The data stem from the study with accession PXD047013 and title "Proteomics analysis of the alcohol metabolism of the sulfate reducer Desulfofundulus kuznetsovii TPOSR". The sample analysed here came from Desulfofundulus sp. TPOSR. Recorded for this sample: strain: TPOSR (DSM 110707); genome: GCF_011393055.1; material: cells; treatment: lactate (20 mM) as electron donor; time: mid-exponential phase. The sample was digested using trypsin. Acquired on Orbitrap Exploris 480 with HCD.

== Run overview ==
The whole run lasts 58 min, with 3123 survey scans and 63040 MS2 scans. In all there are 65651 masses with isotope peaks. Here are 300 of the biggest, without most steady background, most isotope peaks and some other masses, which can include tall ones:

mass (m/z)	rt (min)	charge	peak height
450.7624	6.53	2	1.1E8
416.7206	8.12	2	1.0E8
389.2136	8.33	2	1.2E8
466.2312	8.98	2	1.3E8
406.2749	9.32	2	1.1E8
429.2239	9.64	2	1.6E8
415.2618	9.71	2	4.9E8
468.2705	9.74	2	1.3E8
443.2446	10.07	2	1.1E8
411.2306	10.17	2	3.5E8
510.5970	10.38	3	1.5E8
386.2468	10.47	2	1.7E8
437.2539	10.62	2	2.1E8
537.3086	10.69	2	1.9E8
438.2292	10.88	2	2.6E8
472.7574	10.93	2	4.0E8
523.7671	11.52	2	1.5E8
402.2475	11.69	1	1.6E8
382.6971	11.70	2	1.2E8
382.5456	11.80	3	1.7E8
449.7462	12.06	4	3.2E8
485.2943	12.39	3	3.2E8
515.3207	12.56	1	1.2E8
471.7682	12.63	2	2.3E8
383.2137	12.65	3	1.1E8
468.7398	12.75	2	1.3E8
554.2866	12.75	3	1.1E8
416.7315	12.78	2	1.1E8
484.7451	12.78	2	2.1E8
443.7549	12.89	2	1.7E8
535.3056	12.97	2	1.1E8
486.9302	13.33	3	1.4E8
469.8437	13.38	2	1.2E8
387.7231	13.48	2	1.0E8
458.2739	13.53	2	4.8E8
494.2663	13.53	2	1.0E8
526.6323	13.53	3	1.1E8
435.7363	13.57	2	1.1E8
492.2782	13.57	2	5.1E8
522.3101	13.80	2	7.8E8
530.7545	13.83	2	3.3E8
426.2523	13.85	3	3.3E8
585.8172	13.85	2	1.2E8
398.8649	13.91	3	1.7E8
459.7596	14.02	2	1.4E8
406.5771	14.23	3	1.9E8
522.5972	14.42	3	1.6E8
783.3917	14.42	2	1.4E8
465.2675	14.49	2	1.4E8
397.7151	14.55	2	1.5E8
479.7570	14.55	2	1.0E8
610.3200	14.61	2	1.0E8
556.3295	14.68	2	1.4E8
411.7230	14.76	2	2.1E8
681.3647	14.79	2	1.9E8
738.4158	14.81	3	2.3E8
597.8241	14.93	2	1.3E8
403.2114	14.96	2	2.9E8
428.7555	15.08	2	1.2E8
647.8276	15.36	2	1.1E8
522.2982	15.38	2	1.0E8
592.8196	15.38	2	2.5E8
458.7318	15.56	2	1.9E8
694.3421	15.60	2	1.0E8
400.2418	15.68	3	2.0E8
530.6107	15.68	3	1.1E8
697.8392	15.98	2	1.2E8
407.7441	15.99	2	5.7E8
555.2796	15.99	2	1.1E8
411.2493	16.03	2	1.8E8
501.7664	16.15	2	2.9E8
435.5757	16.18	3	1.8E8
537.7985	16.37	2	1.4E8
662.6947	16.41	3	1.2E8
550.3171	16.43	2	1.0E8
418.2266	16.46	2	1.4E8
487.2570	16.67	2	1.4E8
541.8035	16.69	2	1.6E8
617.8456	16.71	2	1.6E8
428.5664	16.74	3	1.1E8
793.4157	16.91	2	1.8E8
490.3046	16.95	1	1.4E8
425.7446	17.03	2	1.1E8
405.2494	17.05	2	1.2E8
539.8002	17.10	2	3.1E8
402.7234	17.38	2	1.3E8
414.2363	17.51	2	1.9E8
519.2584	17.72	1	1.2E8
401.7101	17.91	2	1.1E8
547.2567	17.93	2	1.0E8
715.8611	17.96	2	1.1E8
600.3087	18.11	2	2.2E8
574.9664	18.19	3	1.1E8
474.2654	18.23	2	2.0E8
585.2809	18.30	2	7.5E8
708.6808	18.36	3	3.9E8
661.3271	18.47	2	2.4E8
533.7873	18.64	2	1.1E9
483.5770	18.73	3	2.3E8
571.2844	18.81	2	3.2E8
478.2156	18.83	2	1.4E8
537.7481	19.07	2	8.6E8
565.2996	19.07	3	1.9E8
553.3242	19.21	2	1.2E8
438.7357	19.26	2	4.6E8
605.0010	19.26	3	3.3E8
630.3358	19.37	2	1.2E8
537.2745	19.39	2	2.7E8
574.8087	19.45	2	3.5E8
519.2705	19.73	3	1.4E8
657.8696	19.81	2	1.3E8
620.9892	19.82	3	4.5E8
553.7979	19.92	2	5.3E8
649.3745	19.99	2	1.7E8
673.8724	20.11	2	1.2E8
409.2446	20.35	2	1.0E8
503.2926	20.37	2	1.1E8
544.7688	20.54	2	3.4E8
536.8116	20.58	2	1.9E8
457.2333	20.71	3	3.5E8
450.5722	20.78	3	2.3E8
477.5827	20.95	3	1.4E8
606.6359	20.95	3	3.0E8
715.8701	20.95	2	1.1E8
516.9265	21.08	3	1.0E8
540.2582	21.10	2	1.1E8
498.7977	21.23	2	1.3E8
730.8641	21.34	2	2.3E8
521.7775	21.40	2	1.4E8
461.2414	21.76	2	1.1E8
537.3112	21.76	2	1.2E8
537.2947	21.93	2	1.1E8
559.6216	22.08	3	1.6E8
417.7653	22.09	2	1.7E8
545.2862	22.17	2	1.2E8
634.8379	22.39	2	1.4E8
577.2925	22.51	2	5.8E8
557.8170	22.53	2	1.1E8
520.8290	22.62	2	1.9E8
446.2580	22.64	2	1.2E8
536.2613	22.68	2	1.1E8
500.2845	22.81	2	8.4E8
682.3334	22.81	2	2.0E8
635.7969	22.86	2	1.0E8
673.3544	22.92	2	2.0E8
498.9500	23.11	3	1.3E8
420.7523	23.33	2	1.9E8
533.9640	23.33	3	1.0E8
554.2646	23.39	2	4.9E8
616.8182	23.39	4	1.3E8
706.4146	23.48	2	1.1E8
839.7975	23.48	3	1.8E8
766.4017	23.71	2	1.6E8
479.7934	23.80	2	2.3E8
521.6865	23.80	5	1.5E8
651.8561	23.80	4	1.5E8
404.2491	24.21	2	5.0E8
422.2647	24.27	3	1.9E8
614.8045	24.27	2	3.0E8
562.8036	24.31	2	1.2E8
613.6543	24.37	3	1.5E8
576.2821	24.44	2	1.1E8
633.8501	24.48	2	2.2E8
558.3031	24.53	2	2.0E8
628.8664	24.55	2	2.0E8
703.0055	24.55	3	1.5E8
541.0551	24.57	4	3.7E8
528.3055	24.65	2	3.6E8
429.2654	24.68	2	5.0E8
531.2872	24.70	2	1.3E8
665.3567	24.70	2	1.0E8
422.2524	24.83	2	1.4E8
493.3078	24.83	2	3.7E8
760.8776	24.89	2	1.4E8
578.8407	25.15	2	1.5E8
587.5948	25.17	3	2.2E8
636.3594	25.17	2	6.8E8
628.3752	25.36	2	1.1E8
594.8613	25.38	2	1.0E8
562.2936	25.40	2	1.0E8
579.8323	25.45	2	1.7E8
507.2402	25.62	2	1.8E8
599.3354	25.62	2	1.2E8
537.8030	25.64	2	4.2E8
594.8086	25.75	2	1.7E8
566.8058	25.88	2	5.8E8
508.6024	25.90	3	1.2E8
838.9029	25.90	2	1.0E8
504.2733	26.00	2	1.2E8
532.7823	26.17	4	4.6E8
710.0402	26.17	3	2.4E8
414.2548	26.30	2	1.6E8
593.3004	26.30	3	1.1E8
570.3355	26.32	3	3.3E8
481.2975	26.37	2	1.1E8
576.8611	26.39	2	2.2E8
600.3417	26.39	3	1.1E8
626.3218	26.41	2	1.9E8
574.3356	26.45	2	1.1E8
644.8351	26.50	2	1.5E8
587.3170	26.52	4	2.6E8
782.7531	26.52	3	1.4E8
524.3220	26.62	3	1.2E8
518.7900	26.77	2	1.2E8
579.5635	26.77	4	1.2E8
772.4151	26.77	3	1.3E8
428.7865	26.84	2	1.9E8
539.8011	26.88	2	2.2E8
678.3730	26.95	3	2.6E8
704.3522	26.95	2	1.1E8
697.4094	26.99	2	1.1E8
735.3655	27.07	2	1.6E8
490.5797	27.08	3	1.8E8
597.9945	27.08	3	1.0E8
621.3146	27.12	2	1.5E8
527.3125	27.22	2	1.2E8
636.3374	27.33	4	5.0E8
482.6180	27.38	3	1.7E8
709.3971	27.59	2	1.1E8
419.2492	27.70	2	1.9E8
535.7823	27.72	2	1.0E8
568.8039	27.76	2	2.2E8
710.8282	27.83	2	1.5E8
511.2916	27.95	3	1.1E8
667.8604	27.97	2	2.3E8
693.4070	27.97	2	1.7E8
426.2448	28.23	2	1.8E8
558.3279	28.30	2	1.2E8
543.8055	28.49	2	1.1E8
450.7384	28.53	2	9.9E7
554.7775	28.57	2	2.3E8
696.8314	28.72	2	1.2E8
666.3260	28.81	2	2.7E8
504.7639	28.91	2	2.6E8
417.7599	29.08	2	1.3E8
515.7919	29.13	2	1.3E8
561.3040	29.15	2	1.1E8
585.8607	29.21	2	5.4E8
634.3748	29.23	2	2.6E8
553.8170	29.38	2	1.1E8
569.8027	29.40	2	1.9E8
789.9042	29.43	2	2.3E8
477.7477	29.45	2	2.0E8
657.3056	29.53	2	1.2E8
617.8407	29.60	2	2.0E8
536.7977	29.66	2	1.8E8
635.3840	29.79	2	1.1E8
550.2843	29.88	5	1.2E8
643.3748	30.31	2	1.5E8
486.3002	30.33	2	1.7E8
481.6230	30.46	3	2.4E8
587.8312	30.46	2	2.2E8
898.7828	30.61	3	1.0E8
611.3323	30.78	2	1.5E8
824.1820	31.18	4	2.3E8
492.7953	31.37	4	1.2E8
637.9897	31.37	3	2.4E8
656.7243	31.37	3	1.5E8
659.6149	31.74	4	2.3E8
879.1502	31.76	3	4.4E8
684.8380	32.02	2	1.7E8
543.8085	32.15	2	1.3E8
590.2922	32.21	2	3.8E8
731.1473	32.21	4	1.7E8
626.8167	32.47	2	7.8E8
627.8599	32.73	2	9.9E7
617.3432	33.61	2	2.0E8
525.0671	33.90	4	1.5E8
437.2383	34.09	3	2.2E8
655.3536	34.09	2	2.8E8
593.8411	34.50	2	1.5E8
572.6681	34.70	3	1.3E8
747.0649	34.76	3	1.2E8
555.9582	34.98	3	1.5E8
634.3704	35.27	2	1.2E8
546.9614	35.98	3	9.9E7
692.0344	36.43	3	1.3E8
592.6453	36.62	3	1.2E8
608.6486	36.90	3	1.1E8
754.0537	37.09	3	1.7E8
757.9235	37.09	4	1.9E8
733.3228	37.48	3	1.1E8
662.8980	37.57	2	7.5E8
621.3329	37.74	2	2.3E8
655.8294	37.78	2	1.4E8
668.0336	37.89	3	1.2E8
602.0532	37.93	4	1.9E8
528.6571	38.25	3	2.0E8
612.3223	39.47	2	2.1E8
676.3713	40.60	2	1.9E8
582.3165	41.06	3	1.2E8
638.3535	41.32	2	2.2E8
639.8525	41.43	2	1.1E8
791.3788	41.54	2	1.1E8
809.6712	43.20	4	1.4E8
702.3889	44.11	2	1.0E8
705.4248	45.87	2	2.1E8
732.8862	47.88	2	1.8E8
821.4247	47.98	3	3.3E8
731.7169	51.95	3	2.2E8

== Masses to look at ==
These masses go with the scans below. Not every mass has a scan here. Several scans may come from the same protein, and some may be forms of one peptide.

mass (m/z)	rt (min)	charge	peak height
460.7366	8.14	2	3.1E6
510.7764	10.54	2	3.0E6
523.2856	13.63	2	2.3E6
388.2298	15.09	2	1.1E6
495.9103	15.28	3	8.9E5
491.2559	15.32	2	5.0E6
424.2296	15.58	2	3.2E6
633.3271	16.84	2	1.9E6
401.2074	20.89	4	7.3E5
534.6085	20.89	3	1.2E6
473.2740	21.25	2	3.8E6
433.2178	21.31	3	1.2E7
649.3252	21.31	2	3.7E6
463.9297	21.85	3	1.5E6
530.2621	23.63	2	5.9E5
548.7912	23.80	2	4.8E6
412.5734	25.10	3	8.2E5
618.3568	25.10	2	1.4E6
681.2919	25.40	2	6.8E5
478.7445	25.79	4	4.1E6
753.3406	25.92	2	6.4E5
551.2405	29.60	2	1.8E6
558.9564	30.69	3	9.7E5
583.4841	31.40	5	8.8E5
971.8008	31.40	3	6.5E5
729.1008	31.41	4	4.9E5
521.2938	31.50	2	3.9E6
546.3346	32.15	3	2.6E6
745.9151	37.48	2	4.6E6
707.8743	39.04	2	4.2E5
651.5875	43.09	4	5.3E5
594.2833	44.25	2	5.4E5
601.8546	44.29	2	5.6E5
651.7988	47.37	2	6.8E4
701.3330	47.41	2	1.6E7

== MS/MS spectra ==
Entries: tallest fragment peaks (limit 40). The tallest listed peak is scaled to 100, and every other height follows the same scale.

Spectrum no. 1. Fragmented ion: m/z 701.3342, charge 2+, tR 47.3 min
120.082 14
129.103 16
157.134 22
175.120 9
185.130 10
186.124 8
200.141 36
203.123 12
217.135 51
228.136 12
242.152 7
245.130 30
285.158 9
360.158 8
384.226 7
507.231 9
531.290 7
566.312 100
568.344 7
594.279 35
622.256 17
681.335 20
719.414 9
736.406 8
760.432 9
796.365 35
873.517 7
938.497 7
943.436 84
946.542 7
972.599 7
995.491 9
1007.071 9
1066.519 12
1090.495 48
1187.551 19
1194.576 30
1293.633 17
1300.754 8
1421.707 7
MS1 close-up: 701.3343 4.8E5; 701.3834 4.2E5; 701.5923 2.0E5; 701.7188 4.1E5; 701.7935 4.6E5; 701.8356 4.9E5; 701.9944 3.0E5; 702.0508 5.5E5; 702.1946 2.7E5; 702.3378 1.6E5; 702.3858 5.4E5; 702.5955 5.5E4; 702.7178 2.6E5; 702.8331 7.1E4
Assignments: {"175.120": "y1", "566.312": "y4", "681.335": "y5", "796.365": "y6", "943.436": "y7", "1090.495": "y8", "1187.551": "y9", "594.279": "y9^2+", "217.135": "internal-PF-CO", "245.130": "internal-PF", "360.158": "internal-DPF", "622.256": "internal-PFFDD", "120.082": "immonium F"}
Match: VDPFFDDPFFR
Probability: 0.99
Looks chimeric with: LAGGVAVIQVGAATETEMKEK [z=3] - b2 185.130, b3 242.152, b7 568.344, y11 1194.576, y12 1293.633

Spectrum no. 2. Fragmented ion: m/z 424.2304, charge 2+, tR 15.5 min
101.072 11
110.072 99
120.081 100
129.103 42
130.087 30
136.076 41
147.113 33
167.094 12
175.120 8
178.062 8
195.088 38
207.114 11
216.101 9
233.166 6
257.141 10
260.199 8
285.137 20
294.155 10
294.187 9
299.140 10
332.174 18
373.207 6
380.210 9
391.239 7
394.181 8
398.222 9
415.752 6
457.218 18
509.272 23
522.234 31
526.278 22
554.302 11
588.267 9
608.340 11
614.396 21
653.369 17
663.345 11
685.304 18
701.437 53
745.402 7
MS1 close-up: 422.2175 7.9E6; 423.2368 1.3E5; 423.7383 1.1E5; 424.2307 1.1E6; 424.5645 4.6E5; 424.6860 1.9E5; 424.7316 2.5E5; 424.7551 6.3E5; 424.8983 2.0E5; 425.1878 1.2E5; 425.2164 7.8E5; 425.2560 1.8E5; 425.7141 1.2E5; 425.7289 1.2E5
Assignments: {"147.113": "y1", "260.199": "y2", "391.239": "y3", "554.302": "y4", "653.369": "y5", "195.088": "b2", "294.155": "b3", "457.218": "b4", "588.267": "b5", "129.103": "y1-H2O", "130.087": "y1-NH3", "167.094": "a2", "394.181": "internal-VYM", "110.072": "immonium H", "136.076": "immonium Y"}
Match: GHVYMLK
Probability: 0.99

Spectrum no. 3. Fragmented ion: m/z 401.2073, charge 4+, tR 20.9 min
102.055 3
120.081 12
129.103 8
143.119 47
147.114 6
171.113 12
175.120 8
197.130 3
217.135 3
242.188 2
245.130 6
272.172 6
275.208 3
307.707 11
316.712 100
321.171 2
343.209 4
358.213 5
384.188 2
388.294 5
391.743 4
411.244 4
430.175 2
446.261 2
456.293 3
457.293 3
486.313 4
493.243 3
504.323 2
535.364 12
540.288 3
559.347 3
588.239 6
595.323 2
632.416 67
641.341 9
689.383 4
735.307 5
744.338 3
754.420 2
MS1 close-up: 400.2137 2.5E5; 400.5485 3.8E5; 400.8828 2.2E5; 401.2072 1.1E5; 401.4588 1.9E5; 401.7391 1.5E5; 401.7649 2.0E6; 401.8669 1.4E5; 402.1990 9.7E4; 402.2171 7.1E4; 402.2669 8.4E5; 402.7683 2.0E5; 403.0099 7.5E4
Assignments: {"175.120": "y1", "411.244": "y3", "540.288": "y4", "641.341": "y5", "321.171": "y5^2+", "754.420": "y6", "102.055": "immonium E", "120.081": "immonium F"}
Match: LNRDSDFLTEHVR
Probability: 0.90

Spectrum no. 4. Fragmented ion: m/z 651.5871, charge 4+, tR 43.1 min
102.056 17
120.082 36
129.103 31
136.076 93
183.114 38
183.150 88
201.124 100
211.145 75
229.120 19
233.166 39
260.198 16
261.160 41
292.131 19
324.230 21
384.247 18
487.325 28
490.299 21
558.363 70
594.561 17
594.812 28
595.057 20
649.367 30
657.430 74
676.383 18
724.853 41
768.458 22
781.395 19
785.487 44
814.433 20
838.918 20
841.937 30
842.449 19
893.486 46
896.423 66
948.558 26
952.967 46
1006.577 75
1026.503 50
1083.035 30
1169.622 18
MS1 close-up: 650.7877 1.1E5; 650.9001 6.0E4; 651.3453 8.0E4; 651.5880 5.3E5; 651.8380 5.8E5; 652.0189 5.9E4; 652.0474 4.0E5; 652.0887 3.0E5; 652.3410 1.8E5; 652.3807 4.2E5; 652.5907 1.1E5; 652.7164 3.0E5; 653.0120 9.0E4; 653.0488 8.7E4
Assignments: {"261.160": "y2", "490.299": "y4", "676.383": "y5", "724.853": "y12^2+", "781.395": "y13^2+", "838.918": "y14^2+", "896.423": "y15^2+", "952.967": "y16^2+", "1026.503": "y17^2+", "1083.035": "y18^2+", "594.561": "y20^4+", "229.120": "b2", "129.103": "y1-H2O", "102.056": "a1", "201.124": "a2", "183.150": "internal-PL-CO", "211.145": "internal-PL", "324.230": "internal-PLL", "120.082": "immonium F", "136.076": "immonium Y", "594.812": "y20^4+ 13C"}
Match: EVPLLFLDDLGAHNYTEWTKNK
Probability: 0.99
Looks chimeric with: VLGLHEPFLYQVAGAVIK [z=3] - y2 260.198, y5 487.325, y6 558.363, b6 649.367, y7 657.430, y9 948.558, b9 1006.577

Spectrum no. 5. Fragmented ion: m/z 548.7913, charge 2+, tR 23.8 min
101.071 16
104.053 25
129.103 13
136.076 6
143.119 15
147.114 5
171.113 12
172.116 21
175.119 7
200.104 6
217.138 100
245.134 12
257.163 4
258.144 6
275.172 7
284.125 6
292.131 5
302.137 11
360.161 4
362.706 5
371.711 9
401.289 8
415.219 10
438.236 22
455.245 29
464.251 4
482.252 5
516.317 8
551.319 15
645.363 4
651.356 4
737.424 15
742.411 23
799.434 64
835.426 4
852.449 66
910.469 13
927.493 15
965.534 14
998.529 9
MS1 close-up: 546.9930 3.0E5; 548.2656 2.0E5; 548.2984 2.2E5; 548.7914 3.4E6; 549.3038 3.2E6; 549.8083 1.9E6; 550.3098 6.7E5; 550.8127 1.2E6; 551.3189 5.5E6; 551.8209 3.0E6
Assignments: {"147.114": "y1", "275.172": "y2", "438.236": "y3", "551.319": "y4", "737.424": "y6", "852.449": "y7", "965.534": "y8", "245.134": "b2", "360.161": "b3", "129.103": "y1-H2O", "257.163": "y2-H2O", "258.144": "y2-NH3", "835.426": "y7-NH3", "217.138": "a2", "284.125": "internal-DSV-H2O", "292.131": "internal-YQ", "302.137": "internal-DSV", "415.219": "internal-IDSV", "101.071": "immonium Q", "104.053": "immonium M", "136.076": "immonium Y"}
Match: MIDSVIYQK
Probability: 0.99
Looks chimeric with: VAQGPEDLIR [z=2] - b2 171.113, y1 175.119, y3 401.289, y4 516.317, y5 645.363, y6 742.411, y7 799.434, y8 927.493, y9 998.529

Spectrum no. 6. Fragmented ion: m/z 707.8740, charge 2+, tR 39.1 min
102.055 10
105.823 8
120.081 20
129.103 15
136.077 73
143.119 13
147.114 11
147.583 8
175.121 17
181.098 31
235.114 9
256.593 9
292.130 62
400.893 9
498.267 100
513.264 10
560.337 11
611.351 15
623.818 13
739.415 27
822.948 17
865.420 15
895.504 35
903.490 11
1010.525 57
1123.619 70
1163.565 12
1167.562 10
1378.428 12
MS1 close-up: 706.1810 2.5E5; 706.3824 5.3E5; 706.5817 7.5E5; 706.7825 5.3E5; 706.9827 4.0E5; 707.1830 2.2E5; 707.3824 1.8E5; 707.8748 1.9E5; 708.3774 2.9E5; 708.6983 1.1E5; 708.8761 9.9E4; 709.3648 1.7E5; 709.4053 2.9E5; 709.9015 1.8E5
Assignments: {"175.121": "y1", "498.267": "y4", "611.351": "y5", "739.415": "y6", "895.504": "y8", "1010.525": "y9", "1123.619": "y10", "292.130": "b2", "102.055": "immonium E", "136.077": "immonium Y"}
Match: YQIDGVQIPPER
Probability: 0.99

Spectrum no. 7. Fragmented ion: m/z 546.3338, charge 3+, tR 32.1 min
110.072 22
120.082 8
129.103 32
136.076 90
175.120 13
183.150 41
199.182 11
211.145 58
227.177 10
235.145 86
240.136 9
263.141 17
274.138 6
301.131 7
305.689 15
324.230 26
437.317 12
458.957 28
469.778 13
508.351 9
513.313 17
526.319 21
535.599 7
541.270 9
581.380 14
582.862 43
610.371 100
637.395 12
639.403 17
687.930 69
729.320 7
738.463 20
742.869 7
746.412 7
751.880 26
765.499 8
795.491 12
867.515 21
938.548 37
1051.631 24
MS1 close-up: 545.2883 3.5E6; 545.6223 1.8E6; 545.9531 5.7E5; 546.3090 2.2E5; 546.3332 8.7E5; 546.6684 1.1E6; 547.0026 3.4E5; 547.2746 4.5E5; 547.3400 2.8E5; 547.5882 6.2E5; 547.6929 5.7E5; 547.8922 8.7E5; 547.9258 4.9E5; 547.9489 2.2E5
Assignments: {"175.120": "y1", "513.313": "y4", "610.371": "y5", "305.689": "y5^2+", "738.463": "y6", "867.515": "y7", "938.548": "y8", "469.778": "y8^2+", "1051.631": "y9", "526.319": "y9^2+", "582.862": "y10^2+", "639.403": "y11^2+", "687.930": "y12^2+", "458.957": "y12^3+", "263.141": "b2", "235.145": "a2", "183.150": "internal-PL-CO", "199.182": "internal-LI-CO", "211.145": "internal-PL", "227.177": "internal-LI", "324.230": "internal-PLI", "437.317": "internal-PLIL", "508.351": "internal-PLILA", "637.395": "internal-PLILAE", "136.076": "immonium Y"}
Match: YVPLILAEKPPQLR
Probability: 0.99

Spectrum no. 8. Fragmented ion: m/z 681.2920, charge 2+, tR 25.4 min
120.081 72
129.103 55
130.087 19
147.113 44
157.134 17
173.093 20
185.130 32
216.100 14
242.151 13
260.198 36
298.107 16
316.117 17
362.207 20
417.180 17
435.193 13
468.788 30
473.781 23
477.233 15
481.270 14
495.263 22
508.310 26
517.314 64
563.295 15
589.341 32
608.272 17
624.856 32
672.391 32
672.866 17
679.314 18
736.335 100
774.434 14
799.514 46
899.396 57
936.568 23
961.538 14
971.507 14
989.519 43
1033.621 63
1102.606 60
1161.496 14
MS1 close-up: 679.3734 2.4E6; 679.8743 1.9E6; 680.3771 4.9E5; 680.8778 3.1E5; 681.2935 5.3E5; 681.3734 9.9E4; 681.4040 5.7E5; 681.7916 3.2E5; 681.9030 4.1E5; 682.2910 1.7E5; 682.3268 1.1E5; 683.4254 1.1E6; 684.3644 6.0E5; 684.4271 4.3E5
Assignments: {"147.113": "y1", "362.207": "y4", "477.233": "y5", "608.272": "y6", "679.314": "y7", "736.335": "y8", "899.396": "y9", "1161.496": "y11", "316.117": "b3", "129.103": "y1-H2O", "130.087": "y1-NH3", "298.107": "b3-H2O", "173.093": "a2", "216.100": "internal-GAS", "120.081": "immonium F"}
Match: EADFYGAMDGASK
Probability: 0.99
Looks chimeric with: LAGSPHGLANALLK [z=2] - b2 185.130, b3 242.151, y2 260.198, b6 563.295, y8 799.514, y9 936.568, b11 989.519, y10 1033.621, b12 1102.606

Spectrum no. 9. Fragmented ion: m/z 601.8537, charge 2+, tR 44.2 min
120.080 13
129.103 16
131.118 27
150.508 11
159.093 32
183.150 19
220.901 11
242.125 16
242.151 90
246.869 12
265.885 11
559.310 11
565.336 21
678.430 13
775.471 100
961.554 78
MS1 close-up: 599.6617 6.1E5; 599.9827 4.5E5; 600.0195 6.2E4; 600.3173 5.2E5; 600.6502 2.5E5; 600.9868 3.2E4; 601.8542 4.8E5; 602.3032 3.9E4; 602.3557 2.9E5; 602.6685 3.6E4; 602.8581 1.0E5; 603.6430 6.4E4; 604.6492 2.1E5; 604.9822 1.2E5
Assignments: {"565.336": "y5", "678.430": "y6", "775.471": "y7", "961.554": "y8", "242.151": "b2", "129.103": "y1-H2O", "120.080": "immonium F", "159.093": "immonium W"}
Match: IQWPIFGTLK
Probability: 0.90

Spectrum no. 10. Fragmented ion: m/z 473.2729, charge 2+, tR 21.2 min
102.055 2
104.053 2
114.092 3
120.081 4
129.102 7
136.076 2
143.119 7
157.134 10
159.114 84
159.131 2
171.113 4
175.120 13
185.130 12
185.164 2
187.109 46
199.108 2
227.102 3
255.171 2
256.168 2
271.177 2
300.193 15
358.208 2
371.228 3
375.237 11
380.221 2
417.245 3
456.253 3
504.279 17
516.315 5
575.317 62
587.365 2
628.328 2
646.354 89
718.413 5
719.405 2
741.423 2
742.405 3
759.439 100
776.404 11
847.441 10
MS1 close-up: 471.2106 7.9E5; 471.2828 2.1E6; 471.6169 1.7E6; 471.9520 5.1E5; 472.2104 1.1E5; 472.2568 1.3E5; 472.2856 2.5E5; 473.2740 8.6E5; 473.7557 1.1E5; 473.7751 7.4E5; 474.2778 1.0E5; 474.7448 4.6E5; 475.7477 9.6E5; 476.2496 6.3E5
Assignments: {"175.120": "y1", "375.237": "y3", "504.279": "y4", "575.317": "y5", "646.354": "y6", "759.439": "y7", "380.221": "y7^2+", "187.109": "b2", "300.193": "b3", "371.228": "b4", "271.177": "y2-NH3", "358.208": "y3-NH3", "741.423": "y7-H2O", "742.405": "y7-NH3", "159.114": "a2", "157.134": "internal-LA-CO", "185.130": "internal-LA", "256.168": "internal-LAA", "102.055": "immonium E"}
Match: SVLAAESLR
Probability: 0.99
Looks chimeric with: VAEMVLER [z=2] - b2 171.113, y3 417.245, y4 516.315, y6 776.404, y7 847.441

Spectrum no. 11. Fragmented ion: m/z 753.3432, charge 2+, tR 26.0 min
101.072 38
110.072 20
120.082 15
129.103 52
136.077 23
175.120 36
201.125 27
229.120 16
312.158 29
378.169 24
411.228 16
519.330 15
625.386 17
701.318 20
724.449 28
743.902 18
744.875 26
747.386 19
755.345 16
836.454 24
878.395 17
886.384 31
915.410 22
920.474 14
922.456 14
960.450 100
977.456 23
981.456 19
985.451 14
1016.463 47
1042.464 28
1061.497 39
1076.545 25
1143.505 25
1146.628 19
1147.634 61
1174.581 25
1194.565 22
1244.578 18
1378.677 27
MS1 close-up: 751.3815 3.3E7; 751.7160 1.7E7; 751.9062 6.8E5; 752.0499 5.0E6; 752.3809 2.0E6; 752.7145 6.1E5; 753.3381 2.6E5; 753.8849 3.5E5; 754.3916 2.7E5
Assignments: {"175.120": "y1", "755.345": "y7", "378.169": "y7^2+", "886.384": "y8", "985.451": "y9", "1042.464": "y10", "1143.505": "y11", "101.072": "a1", "120.082": "immonium F", "136.077": "immonium Y"}
Match: QSFTGVMSGSDAYR
Probability: 0.90

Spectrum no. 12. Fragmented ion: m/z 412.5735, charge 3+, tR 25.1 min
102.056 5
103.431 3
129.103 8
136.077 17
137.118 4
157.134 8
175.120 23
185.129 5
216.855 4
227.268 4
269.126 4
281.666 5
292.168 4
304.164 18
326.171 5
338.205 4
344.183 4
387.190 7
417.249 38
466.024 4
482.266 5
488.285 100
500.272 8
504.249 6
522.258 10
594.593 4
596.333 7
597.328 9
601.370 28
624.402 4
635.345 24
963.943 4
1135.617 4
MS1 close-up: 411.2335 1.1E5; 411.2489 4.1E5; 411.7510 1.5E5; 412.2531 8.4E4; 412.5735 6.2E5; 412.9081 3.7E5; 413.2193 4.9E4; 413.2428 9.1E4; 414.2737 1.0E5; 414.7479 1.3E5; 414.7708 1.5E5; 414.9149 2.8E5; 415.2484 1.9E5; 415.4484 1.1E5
Assignments: {"175.120": "y1", "304.164": "y2", "417.249": "y3", "488.285": "y4", "601.370": "y5", "292.168": "b2", "522.258": "b4", "635.345": "b5", "504.249": "b4-H2O", "157.134": "internal-LA-CO", "185.129": "internal-LA", "326.171": "internal-ETL-H2O", "344.183": "internal-ETL", "102.056": "immonium E", "136.077": "immonium Y"}
Match: YKETLLALER
Probability: 0.99

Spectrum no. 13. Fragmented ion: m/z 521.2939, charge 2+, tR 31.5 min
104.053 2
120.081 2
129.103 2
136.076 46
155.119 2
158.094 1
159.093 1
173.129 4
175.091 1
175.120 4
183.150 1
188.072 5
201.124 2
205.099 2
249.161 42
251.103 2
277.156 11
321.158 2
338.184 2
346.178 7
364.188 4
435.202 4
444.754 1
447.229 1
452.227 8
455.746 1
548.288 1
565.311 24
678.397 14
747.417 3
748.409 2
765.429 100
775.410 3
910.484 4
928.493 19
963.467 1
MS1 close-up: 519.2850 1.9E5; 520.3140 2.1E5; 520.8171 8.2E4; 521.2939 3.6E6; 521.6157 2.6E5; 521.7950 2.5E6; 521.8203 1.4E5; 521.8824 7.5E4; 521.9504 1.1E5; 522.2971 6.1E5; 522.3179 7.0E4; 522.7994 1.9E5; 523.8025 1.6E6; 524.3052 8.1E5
Assignments: {"175.120": "y1", "338.184": "y2", "452.227": "y3", "565.311": "y4", "678.397": "y5", "765.429": "y6", "928.493": "y7", "277.156": "b2", "364.188": "b3", "158.094": "y1-NH3", "321.158": "y2-NH3", "435.202": "y3-NH3", "548.288": "y4-NH3", "747.417": "y6-H2O", "748.409": "y6-NH3", "910.484": "y7-H2O", "455.746": "y7-H2O^2+", "346.178": "b3-H2O", "249.161": "a2", "173.129": "internal-SI-CO", "201.124": "internal-SI", "251.103": "internal-YS", "136.076": "immonium Y"}
Match: LYSILNYR
Probability: 0.99

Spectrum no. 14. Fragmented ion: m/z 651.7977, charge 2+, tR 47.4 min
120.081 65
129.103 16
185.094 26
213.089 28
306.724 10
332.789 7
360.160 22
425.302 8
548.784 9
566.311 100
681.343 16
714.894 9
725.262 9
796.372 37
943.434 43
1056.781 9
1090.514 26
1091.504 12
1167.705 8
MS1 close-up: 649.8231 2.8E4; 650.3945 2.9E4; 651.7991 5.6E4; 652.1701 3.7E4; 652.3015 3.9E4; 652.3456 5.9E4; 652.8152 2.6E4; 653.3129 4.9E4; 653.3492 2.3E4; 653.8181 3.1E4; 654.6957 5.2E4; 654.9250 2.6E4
Compared with scan 1, the neutral mass is about 99.07 Da lighter. Recurring here: scan 1's y4, y5, y6, y7 and y8.
Assignments: {"566.311": "y4", "681.343": "y5", "796.372": "y6", "943.434": "y7", "1090.514": "y8", "213.089": "b2", "360.160": "b3", "185.094": "a2", "120.081": "immonium F"}
Match: DPFFDDPFFR
Probability: 0.99

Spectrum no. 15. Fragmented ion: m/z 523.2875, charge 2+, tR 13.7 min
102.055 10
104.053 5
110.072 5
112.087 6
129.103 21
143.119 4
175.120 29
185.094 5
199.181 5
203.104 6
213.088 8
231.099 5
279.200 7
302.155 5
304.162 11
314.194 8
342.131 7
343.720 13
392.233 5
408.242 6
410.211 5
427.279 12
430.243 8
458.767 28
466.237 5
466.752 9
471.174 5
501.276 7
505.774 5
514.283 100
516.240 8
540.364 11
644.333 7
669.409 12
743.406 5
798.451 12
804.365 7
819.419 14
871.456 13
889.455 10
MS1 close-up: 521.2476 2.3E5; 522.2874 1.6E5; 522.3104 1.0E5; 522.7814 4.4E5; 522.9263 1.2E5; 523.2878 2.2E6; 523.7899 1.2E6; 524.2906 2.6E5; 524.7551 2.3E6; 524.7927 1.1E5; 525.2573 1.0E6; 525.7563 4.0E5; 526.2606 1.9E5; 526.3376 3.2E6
Assignments: {"175.120": "y1", "279.200": "y4^2+", "343.720": "y5^2+", "408.242": "y6^2+", "458.767": "y7^2+", "231.099": "b2", "871.456": "b7", "314.194": "y2-NH3", "427.279": "y3-NH3", "540.364": "y4-NH3", "669.409": "y5-NH3", "798.451": "y6-NH3", "213.088": "b2-H2O", "342.131": "b3-H2O", "471.174": "b4-H2O", "102.055": "a1", "203.104": "a2", "514.283": "p-H2O^2+", "112.087": "immonium R-NH3"}
Match: ETEELIRR
Probability: 0.99

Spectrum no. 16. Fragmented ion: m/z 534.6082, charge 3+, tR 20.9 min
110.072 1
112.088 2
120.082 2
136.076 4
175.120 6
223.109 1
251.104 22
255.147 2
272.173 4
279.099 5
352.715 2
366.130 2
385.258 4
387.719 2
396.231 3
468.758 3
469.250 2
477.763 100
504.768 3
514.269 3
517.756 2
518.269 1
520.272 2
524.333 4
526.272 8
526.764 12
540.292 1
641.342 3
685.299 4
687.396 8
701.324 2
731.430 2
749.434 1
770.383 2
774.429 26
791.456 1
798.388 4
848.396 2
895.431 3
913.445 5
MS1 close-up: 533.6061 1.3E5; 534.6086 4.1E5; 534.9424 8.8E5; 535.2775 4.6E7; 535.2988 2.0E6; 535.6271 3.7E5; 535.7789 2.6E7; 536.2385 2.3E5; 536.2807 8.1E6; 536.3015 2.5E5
Same neutral mass as scan 3, in a different charge state and at about the same time. Recurring here: scan 3's y1, y4 and y5.
Assignments: {"175.120": "y1", "540.292": "y4", "641.342": "y5", "701.324": "b6", "848.396": "b7", "110.072": "immonium H", "112.088": "immonium R-NH3", "120.082": "immonium F"}
Match: LNRDSDFLTEHVR
Probability: 0.90
Looks chimeric with: DYSYRLPR [z=2] - y2 272.173, b2 279.099, b3 366.130, y3 385.258, b5 685.299, y6 791.456, b7 895.431

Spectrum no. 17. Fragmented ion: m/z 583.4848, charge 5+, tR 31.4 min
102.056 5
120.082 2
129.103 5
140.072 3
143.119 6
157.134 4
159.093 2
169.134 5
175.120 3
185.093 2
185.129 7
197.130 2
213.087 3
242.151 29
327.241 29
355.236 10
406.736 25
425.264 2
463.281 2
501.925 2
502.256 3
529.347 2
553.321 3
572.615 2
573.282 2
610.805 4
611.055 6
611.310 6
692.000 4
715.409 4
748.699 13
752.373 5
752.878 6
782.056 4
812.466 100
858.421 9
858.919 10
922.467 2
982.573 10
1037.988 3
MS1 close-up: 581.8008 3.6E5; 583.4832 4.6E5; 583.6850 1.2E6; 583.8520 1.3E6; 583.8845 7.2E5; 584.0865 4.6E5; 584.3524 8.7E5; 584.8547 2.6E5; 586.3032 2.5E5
Assignments: {"175.120": "y1", "425.264": "y3", "553.321": "y4", "752.373": "y10^2+", "501.925": "y10^3+", "858.421": "y12^2+", "572.615": "y12^3+", "922.467": "y13^2+", "692.000": "y15^3+", "748.699": "y17^3+", "213.087": "b2-H2O", "102.056": "a1", "159.093": "immonium W", "502.256": "y10^3+ 13C", "752.878": "y10^2+ 13C", "858.919": "y12^2+ 13C"}
Match: ETENPVGIDDKPDQRYWWMQLHR
Probability: 0.90
Looks chimeric with: LAGLPGEILQR [z=2] - b2 185.129, b3 242.151, b4 355.236, y4 529.347, y6 715.409, y7 812.466, y9 982.573

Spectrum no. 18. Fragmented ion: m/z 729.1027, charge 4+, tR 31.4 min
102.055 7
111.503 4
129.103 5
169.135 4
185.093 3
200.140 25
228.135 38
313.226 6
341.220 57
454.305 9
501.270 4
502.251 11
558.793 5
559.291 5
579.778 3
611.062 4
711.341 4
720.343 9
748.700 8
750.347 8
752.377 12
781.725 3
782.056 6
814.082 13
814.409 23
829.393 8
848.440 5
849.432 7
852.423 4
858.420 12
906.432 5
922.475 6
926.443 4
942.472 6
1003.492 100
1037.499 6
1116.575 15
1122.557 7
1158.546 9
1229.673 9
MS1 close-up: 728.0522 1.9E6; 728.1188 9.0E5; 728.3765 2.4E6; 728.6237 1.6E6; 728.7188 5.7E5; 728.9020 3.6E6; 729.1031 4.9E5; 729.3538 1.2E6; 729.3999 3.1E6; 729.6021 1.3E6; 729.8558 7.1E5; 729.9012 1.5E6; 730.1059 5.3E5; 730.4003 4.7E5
Same neutral mass as scan 17, at another charge and at about the same time. Recurring here: that scan's y10^2+, y12^2+, y13^2+ and y17^3+.
Assignments: {"752.377": "y10^2+", "858.420": "y12^2+", "922.475": "y13^2+", "1037.499": "y15^2+", "1122.557": "y17^2+", "748.700": "y17^3+", "781.725": "y18^3+", "814.082": "y19^3+", "849.432": "y12-H2O^2+", "102.055": "a1", "782.056": "y18^3+ 13C"}
Match: ETENPVGIDDKPDQRYWWMQLHR
Probability: 0.90

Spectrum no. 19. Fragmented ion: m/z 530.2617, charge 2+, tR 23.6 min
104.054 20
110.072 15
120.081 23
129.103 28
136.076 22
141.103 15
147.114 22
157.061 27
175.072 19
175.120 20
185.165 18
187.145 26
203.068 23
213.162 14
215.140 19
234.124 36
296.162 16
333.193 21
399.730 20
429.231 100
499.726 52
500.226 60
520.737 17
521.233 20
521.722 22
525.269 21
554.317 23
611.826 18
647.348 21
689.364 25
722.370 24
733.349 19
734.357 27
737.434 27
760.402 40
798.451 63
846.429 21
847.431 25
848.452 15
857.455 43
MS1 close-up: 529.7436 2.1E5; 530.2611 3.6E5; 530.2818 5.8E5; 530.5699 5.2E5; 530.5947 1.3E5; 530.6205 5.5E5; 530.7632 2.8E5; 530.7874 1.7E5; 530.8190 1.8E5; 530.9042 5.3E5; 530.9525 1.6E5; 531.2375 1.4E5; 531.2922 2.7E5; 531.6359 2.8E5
Assignments: {"147.114": "y1", "333.193": "y2", "689.364": "y5", "760.402": "y6", "857.455": "y7", "429.231": "y7^2+", "203.068": "b2", "129.103": "y1-H2O", "175.072": "a2", "525.269": "internal-PANLE"}
Match: SDPANLEWK
Probability: 0.99

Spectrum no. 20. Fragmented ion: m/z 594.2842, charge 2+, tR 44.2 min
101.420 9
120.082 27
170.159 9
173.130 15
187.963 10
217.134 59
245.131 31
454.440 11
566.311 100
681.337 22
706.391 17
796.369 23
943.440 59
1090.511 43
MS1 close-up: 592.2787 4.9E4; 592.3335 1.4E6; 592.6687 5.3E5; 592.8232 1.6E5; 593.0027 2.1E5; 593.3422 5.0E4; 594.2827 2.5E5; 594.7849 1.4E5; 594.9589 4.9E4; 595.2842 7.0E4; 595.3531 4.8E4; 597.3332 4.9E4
Relative to scan 14, the neutral mass is about 115.03 Da lighter. The peaks in common include scan 14's y4, y5, y6, y7 and y8. Moved by the same mass: that scan's b3 to 245.131 (b2 here).
Assignments: {"566.311": "y4", "681.337": "y5", "796.369": "y6", "943.440": "y7", "1090.511": "y8", "245.131": "b2", "217.134": "a2", "120.082": "immonium F"}
Match: PFFDDPFFR
Probability: 0.99

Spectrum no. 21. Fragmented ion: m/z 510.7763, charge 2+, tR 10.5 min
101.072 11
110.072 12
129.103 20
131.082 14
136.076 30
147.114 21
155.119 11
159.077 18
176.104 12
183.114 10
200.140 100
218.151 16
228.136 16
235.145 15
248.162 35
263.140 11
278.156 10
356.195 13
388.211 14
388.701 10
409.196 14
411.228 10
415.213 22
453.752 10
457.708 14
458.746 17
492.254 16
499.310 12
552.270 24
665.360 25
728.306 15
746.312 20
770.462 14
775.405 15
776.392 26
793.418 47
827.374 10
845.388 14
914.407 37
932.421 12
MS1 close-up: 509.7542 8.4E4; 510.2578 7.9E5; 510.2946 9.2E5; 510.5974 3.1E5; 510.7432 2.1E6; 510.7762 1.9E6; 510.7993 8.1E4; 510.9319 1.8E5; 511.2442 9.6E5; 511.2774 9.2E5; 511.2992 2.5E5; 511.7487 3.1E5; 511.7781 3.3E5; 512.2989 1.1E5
Assignments: no ion series assigned
Match: no peptide assigned

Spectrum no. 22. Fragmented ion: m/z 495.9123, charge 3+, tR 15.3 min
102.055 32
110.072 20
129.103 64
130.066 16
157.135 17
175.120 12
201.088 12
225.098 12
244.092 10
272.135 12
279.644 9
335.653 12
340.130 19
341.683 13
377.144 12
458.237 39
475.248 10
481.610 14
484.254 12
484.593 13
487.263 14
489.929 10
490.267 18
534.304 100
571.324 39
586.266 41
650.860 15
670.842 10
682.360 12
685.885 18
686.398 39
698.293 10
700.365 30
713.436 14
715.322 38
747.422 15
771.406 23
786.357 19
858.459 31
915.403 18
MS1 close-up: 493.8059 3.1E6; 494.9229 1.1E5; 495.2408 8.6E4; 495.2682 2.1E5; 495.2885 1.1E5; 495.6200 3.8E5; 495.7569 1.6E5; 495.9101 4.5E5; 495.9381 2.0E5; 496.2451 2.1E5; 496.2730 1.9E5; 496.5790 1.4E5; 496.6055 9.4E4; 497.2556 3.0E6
Assignments: {"458.237": "y4", "571.324": "y5", "700.365": "y6", "771.406": "y7", "272.135": "b2", "586.266": "b4", "715.322": "b5", "786.357": "b6", "915.403": "b7", "129.103": "y1-H2O", "682.360": "y6-H2O", "341.683": "y6-H2O^2+", "698.293": "b5-NH3", "102.055": "immonium E", "110.072": "immonium H"}
Match: DRWQEAELSHSK
Probability: 0.99

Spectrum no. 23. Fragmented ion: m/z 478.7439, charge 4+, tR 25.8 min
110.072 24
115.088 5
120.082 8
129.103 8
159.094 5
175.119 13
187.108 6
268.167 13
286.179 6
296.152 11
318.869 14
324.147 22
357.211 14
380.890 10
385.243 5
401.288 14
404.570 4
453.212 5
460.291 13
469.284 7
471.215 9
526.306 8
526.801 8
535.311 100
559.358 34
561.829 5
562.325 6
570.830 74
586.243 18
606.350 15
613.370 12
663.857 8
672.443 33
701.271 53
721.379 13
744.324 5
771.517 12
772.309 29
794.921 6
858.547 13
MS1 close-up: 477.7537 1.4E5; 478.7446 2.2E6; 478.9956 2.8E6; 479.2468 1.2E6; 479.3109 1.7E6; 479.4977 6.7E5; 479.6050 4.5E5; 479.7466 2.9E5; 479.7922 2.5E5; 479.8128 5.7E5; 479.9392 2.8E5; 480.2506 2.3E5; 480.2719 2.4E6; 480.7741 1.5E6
Assignments: {"175.119": "y1", "401.288": "y3", "613.370": "y5", "385.243": "y6^2+", "318.869": "y8^3+", "535.311": "y9^2+", "357.211": "y9^3+", "570.830": "y10^2+", "380.890": "y10^3+", "606.350": "y11^2+", "404.570": "y11^3+", "663.857": "y12^2+", "721.379": "y13^2+", "794.921": "y14^2+", "324.147": "b2", "471.215": "b3", "586.243": "b4", "701.271": "b5", "772.309": "b6", "469.284": "y8-NH3^2+", "526.306": "y9-H2O^2+", "526.801": "y9-NH3^2+", "561.829": "y10-H2O^2+", "562.325": "y10-NH3^2+", "453.212": "b3-H2O", "296.152": "a2", "110.072": "immonium H", "120.082": "immonium F", "159.094": "immonium W"}
Match: HWFDDAADGKRPDILR
Probability: 0.99

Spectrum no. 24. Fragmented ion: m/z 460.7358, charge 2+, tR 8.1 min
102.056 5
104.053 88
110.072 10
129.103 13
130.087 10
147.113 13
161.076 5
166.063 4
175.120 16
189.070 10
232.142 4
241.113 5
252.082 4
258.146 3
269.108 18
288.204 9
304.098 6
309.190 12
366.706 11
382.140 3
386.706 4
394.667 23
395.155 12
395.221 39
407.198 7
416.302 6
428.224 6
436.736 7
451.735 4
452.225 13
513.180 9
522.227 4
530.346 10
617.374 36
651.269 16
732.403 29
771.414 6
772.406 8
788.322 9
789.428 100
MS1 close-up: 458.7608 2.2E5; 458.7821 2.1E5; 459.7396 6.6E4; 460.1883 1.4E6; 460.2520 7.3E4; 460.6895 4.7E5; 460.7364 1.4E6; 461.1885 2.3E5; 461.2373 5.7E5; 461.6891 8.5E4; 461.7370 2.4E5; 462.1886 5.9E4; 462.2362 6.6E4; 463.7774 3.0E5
Assignments: {"175.120": "y1", "288.204": "y2", "416.302": "y3", "530.346": "y4", "617.374": "y5", "309.190": "y5^2+", "732.403": "y6", "366.706": "y6^2+", "789.428": "y7", "395.221": "y7^2+", "189.070": "b2", "304.098": "b3", "771.414": "y7-H2O", "772.406": "y7-NH3", "386.706": "y7-NH3^2+", "161.076": "a2", "451.735": "p-H2O^2+", "452.225": "p-NH3^2+", "104.053": "immonium M"}
Match: MGDSNKIR
Probability: 0.99

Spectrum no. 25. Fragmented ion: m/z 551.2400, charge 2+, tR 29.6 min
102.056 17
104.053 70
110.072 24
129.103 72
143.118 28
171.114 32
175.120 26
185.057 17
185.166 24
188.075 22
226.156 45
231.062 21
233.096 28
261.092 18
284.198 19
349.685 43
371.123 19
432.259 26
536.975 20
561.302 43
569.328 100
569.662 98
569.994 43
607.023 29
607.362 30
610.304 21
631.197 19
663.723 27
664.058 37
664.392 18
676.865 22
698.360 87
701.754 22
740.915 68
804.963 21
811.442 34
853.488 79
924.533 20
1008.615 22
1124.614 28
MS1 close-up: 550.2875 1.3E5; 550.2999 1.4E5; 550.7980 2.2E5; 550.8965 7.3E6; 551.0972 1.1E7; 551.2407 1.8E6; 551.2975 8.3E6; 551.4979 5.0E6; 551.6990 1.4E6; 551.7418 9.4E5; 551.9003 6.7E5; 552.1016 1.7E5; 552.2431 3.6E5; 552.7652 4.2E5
Assignments: {"610.304": "y5", "231.062": "b2", "129.103": "y1-H2O", "104.053": "immonium M"}
Match: DDNFGQFMK
Probability: 0.90

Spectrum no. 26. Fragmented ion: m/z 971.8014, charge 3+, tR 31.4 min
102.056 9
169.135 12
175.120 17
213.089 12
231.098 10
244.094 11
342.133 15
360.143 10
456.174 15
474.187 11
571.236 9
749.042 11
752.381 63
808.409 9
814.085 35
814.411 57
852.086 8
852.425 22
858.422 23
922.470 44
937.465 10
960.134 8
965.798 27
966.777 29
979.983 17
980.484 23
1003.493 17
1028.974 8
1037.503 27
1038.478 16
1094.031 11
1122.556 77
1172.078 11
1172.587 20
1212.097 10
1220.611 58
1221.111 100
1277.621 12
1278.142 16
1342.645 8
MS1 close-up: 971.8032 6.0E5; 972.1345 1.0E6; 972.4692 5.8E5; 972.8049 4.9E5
The same neutral mass as scan 18, in a different charge state and at about the same time. Recurring here: scan 18's y10^2+, y12^2+, y13^2+, y15^2+ and y17^2+.
Assignments: {"175.120": "y1", "752.381": "y10^2+", "858.422": "y12^2+", "922.470": "y13^2+", "979.983": "y14^2+", "1037.503": "y15^2+", "1094.031": "y16^2+", "1122.556": "y17^2+", "1172.078": "y18^2+", "1220.611": "y19^2+", "1277.621": "y20^2+", "852.086": "y20^3+", "231.098": "b2", "360.143": "b3", "474.187": "b4", "571.236": "b5", "1028.974": "y15-NH3^2+", "1212.097": "y19-NH3^2+", "213.089": "b2-H2O", "342.133": "b3-H2O", "456.174": "b4-H2O", "102.056": "a1", "965.798": "p-H2O^3+", "244.094": "internal-EN", "852.425": "y20^3+ 13C", "980.484": "y14^2+ 13C", "1172.587": "y18^2+ 13C", "1221.111": "y19^2+ 13C"}
Match: ETENPVGIDDKPDQRYWWMQLHR
Probability: 0.99

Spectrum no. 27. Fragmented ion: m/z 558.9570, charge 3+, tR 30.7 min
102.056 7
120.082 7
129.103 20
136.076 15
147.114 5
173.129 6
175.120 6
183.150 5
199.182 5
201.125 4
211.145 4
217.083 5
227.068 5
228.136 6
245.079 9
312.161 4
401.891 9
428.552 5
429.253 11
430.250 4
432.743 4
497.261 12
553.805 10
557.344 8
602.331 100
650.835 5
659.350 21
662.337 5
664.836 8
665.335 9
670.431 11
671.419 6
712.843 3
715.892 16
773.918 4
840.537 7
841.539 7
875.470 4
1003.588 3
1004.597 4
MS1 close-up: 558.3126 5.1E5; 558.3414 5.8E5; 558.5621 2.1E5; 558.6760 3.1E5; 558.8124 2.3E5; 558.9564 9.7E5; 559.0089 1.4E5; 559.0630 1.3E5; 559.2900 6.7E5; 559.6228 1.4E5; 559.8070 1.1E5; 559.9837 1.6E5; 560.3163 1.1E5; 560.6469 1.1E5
Assignments: {"175.120": "y1", "432.743": "y7^2+", "497.261": "y8^2+", "553.805": "y9^2+", "602.331": "y10^2+", "659.350": "y11^2+", "715.892": "y12^2+", "245.079": "b2", "650.835": "y11-NH3^2+", "227.068": "b2-H2O", "102.056": "a1", "217.083": "a2", "183.150": "internal-PL-CO", "211.145": "internal-PL", "228.136": "internal-LN", "136.076": "immonium Y"}
Match: EDLNPLEEAVAYRR
Probability: 0.99

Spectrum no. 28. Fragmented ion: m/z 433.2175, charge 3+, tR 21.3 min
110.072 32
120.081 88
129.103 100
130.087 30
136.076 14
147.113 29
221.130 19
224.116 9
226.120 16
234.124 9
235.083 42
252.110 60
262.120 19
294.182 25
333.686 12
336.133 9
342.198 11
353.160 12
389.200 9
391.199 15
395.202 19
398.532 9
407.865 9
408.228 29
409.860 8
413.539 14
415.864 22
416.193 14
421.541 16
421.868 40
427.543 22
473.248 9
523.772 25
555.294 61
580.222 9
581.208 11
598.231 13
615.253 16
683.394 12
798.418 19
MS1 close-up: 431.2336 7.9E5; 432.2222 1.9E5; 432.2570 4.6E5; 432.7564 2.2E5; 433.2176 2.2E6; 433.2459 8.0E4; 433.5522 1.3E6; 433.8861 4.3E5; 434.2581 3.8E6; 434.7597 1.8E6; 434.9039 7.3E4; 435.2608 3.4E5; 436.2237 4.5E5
Assignments: {"147.113": "y1", "294.182": "y2", "408.228": "y3", "555.294": "y4", "683.394": "y5", "342.198": "y5^2+", "798.418": "y6", "473.248": "y7^2+", "523.772": "y8^2+", "395.202": "y9^3+", "252.110": "b2", "353.160": "b3", "615.253": "b5", "129.103": "y1-H2O", "130.087": "y1-NH3", "391.199": "y3-NH3", "333.686": "y5-NH3^2+", "235.083": "b2-NH3", "336.133": "b3-NH3", "598.231": "b5-NH3", "224.116": "a2", "427.543": "p-NH3^3+", "234.124": "internal-FN-CO", "262.120": "internal-FN", "110.072": "immonium H", "120.081": "immonium F"}
Match: NHTFN(deam)KFNFK
Probability: 0.99

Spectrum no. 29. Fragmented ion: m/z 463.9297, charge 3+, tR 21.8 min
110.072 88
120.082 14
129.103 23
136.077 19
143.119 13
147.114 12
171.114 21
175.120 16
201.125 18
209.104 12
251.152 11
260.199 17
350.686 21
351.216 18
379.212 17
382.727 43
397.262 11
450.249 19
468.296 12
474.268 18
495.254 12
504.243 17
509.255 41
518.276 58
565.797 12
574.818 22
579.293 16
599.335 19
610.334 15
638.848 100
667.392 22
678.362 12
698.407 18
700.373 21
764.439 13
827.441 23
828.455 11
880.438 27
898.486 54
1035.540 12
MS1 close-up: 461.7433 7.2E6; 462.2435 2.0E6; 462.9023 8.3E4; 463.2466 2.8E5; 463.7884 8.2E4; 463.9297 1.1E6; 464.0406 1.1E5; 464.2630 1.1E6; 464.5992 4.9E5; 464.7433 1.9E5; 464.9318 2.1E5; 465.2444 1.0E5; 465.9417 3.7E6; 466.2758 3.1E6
Assignments: {"147.114": "y1", "260.199": "y2", "397.262": "y3", "468.296": "y4", "599.335": "y5", "698.407": "y6", "827.441": "y7", "898.486": "y8", "1035.540": "y9", "518.276": "y9^2+", "574.818": "y10^2+", "610.334": "y11^2+", "638.848": "y12^2+", "171.114": "b2", "565.797": "b11^2+", "129.103": "y1-H2O", "143.119": "a2", "209.104": "internal-HA", "251.152": "internal-LH", "379.212": "internal-GALH", "110.072": "immonium H"}
Match: LGALHAEVMAHIK
Probability: 0.99

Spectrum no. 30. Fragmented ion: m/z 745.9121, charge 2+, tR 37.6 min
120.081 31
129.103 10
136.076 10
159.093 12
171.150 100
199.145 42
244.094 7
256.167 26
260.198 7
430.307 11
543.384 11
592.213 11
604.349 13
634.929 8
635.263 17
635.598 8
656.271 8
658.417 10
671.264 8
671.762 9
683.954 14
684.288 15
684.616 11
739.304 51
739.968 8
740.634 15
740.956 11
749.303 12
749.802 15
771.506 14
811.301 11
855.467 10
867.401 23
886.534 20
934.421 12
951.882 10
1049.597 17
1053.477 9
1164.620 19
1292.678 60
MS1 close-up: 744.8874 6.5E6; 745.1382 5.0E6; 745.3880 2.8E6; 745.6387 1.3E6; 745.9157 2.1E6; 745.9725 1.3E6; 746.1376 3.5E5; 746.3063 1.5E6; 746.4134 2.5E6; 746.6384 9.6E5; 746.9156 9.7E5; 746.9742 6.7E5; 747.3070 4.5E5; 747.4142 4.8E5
Assignments: {"260.198": "y2", "430.307": "y4", "543.384": "y5", "658.417": "y6", "771.506": "y7", "886.534": "y8", "1049.597": "y9", "1164.620": "y10", "1292.678": "y12", "199.145": "b2", "256.167": "b3", "129.103": "y1-H2O", "171.150": "a2", "244.094": "internal-GAD", "136.076": "immonium Y"}
Match: VVGADYDLDLAVLK
Probability: 0.99

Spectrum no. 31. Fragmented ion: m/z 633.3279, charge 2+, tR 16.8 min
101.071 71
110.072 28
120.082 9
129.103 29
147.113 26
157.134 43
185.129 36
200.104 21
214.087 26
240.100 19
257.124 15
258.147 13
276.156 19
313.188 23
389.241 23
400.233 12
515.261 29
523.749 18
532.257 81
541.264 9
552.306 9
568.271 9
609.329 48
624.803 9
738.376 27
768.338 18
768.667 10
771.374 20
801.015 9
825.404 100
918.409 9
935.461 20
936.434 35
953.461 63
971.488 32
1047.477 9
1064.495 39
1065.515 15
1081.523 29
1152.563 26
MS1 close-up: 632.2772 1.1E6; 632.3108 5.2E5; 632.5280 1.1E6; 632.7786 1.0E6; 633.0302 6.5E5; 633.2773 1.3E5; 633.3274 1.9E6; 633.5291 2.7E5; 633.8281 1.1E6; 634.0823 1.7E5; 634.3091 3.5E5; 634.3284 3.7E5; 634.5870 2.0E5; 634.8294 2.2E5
Assignments: {"147.113": "y1", "276.156": "y2", "389.241": "y3", "552.306": "y4", "609.329": "y5", "738.376": "y6", "825.404": "y7", "953.461": "y8", "1081.523": "y9", "541.264": "y9^2+", "1152.563": "y10", "185.129": "b2", "313.188": "b3", "129.103": "y1-H2O", "258.147": "y2-H2O", "936.434": "y8-NH3", "1064.495": "y9-NH3", "532.257": "y9-H2O^2+", "568.271": "y10-NH3^2+", "157.134": "a2", "200.104": "internal-AQ", "257.124": "internal-QQ", "101.071": "immonium Q"}
Match: LAQQSEGYLEK
Probability: 0.99

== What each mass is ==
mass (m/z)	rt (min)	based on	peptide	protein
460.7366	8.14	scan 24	MGDSNKIR	Do/DeqQ family serine protease (A0A1M6MHR5)
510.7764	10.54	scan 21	unassigned	-
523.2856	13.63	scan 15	ETEELIRR	Chromosome partitioning protein, ParB family (A0A1M6D2E4)
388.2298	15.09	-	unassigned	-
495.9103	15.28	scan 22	DRWQEAELSHSK	DNA phosphorothioation-dependent restriction protein DptH (A0A1M6E0T0)
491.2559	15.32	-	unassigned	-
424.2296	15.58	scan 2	GHVYMLK	nitrite reductase (cytochrome; ammonia-forming) (A0A6N7IW88)
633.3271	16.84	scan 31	LAQQSEGYLEK	DNA phosphorothioation-dependent restriction protein DptH (A0A1M6E0T0)
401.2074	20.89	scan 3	LNRDSDFLTEHVR	flhA
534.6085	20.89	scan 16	LNRDSDFLTEHVR	flhA
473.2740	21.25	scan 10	SVLAAESLR	DNA phosphorothioation-dependent restriction protein DptH (A0A1M6E0T0)
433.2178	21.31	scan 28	NHTFN(deam)KFNFK	Replicative DNA helicase loader DnaI (A0A1M6DKZ2)
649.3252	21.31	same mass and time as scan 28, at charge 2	NHTFN(deam)KFNFK	Replicative DNA helicase loader DnaI (A0A1M6DKZ2)
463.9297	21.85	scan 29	LGALHAEVMAHIK	DNA phosphorothioation-dependent restriction protein DptH (A0A1M6E0T0)
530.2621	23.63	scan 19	SDPANLEWK	nitrite reductase (cytochrome; ammonia-forming) (A0A6N7IW88)
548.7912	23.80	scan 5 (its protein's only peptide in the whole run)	MIDSVIYQK	Uncharacterized protein (A0A1M6HXR3) (rests on one peptide)
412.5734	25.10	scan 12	YKETLLALER	DNA phosphorothioation-dependent restriction protein DptH (A0A1M6E0T0)
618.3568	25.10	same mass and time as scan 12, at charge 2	YKETLLALER	DNA phosphorothioation-dependent restriction protein DptH (A0A1M6E0T0)
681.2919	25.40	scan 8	EADFYGAMDGASK	flhA
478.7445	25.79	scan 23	HWFDDAADGKRPDILR	DNA phosphorothioation-dependent restriction protein DptH (A0A1M6E0T0)
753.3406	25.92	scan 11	QSFTGVMSGSDAYR	DNA phosphorothioation-dependent restriction protein DptH (A0A1M6E0T0)
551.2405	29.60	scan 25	DDNFGQFMK	DNA phosphorothioation-dependent restriction protein DptH (A0A1M6E0T0)
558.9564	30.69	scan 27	EDLNPLEEAVAYRR	Chromosome partitioning protein, ParB family (A0A1M6D2E4)
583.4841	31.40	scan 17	ETENPVGIDDKPDQRYWWMQLHR	DNA phosphorothioation-dependent restriction protein DptH (A0A1M6E0T0)
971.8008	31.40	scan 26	ETENPVGIDDKPDQRYWWMQLHR	DNA phosphorothioation-dependent restriction protein DptH (A0A1M6E0T0)
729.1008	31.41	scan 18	ETENPVGIDDKPDQRYWWMQLHR	DNA phosphorothioation-dependent restriction protein DptH (A0A1M6E0T0)
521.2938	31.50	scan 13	LYSILNYR	Replicative DNA helicase loader DnaI (A0A1M6DKZ2)
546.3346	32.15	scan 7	YVPLILAEKPPQLR	Do/DeqQ family serine protease (A0A1M6MHR5)
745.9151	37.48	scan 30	VVGADYDLDLAVLK	Do/DeqQ family serine protease (A0A1M6MHR5)
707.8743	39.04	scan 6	YQIDGVQIPPER	tetrahydrofolate synthase (A0A1M6FKJ0)
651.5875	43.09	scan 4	EVPLLFLDDLGAHNYTEWTKNK	Replicative DNA helicase loader DnaI (A0A1M6DKZ2)
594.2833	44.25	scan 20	PFFDDPFFR	Do/DeqQ family serine protease (A0A1M6MHR5)
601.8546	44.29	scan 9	IQWPIFGTLK	DNA phosphorothioation-dependent restriction protein DptH (A0A1M6E0T0)
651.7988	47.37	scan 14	DPFFDDPFFR	Do/DeqQ family serine protease (A0A1M6MHR5)
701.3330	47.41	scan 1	VDPFFDDPFFR	Do/DeqQ family serine protease (A0A1M6MHR5)

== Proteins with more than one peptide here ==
- Scans 1, 7, 14, 20, 24 and 30: 6 peptides of Do/DeqQ family serine protease (SAMN02745219_03434, A0A1M6MHR5, Desulfofundulus thermosubterraneus). These scans cover residues 82-92, 151-164, 176-183 and 370-383 of its 383 residues.
- Scans 2 and 19: 2 peptides of nitrite reductase (cytochrome; ammonia-forming) (GFC01_16690, A0A6N7IW88, Desulfofundulus thermobenzoicus). These scans cover residues 100-106 and 249-257 of its 469 residues.
- Scans 3, 8 and 16: 2 peptides of Flagellar biosynthesis protein FlhA (flhA, A0A1M6FVV8, Desulfofundulus thermosubterraneus). These scans cover residues 182-194 and 561-573 of its 691 residues.
- Scans 4, 13 and 28: 3 peptides of Replicative DNA helicase loader DnaI (SAMN02745219_00958, A0A1M6DKZ2, Desulfofundulus thermosubterraneus). These scans cover residues 45-54 and 161-190 of its 247 residues.
- Scans 9, 10, 11, 12, 17, 18, 22, 23, 25, 26, 29 and 31: 10 peptides of DNA phosphorothioation-dependent restriction protein DptH (SAMN02745219_01086, A0A1M6E0T0, Desulfofundulus thermosubterraneus). These scans cover residues 194-207, 366-374, 695-704, 840-851, 869-877, 946-958, 1126-1141, 1162-1172, 1192-1214 and 1227-1236 of its 1336 residues.
- Scans 15 and 27: 2 peptides of Chromosome partitioning protein, ParB family (SAMN02745219_00801, A0A1M6D2E4, Desulfofundulus thermosubterraneus). These scans cover residues 120-133 and 211-218 of its 291 residues.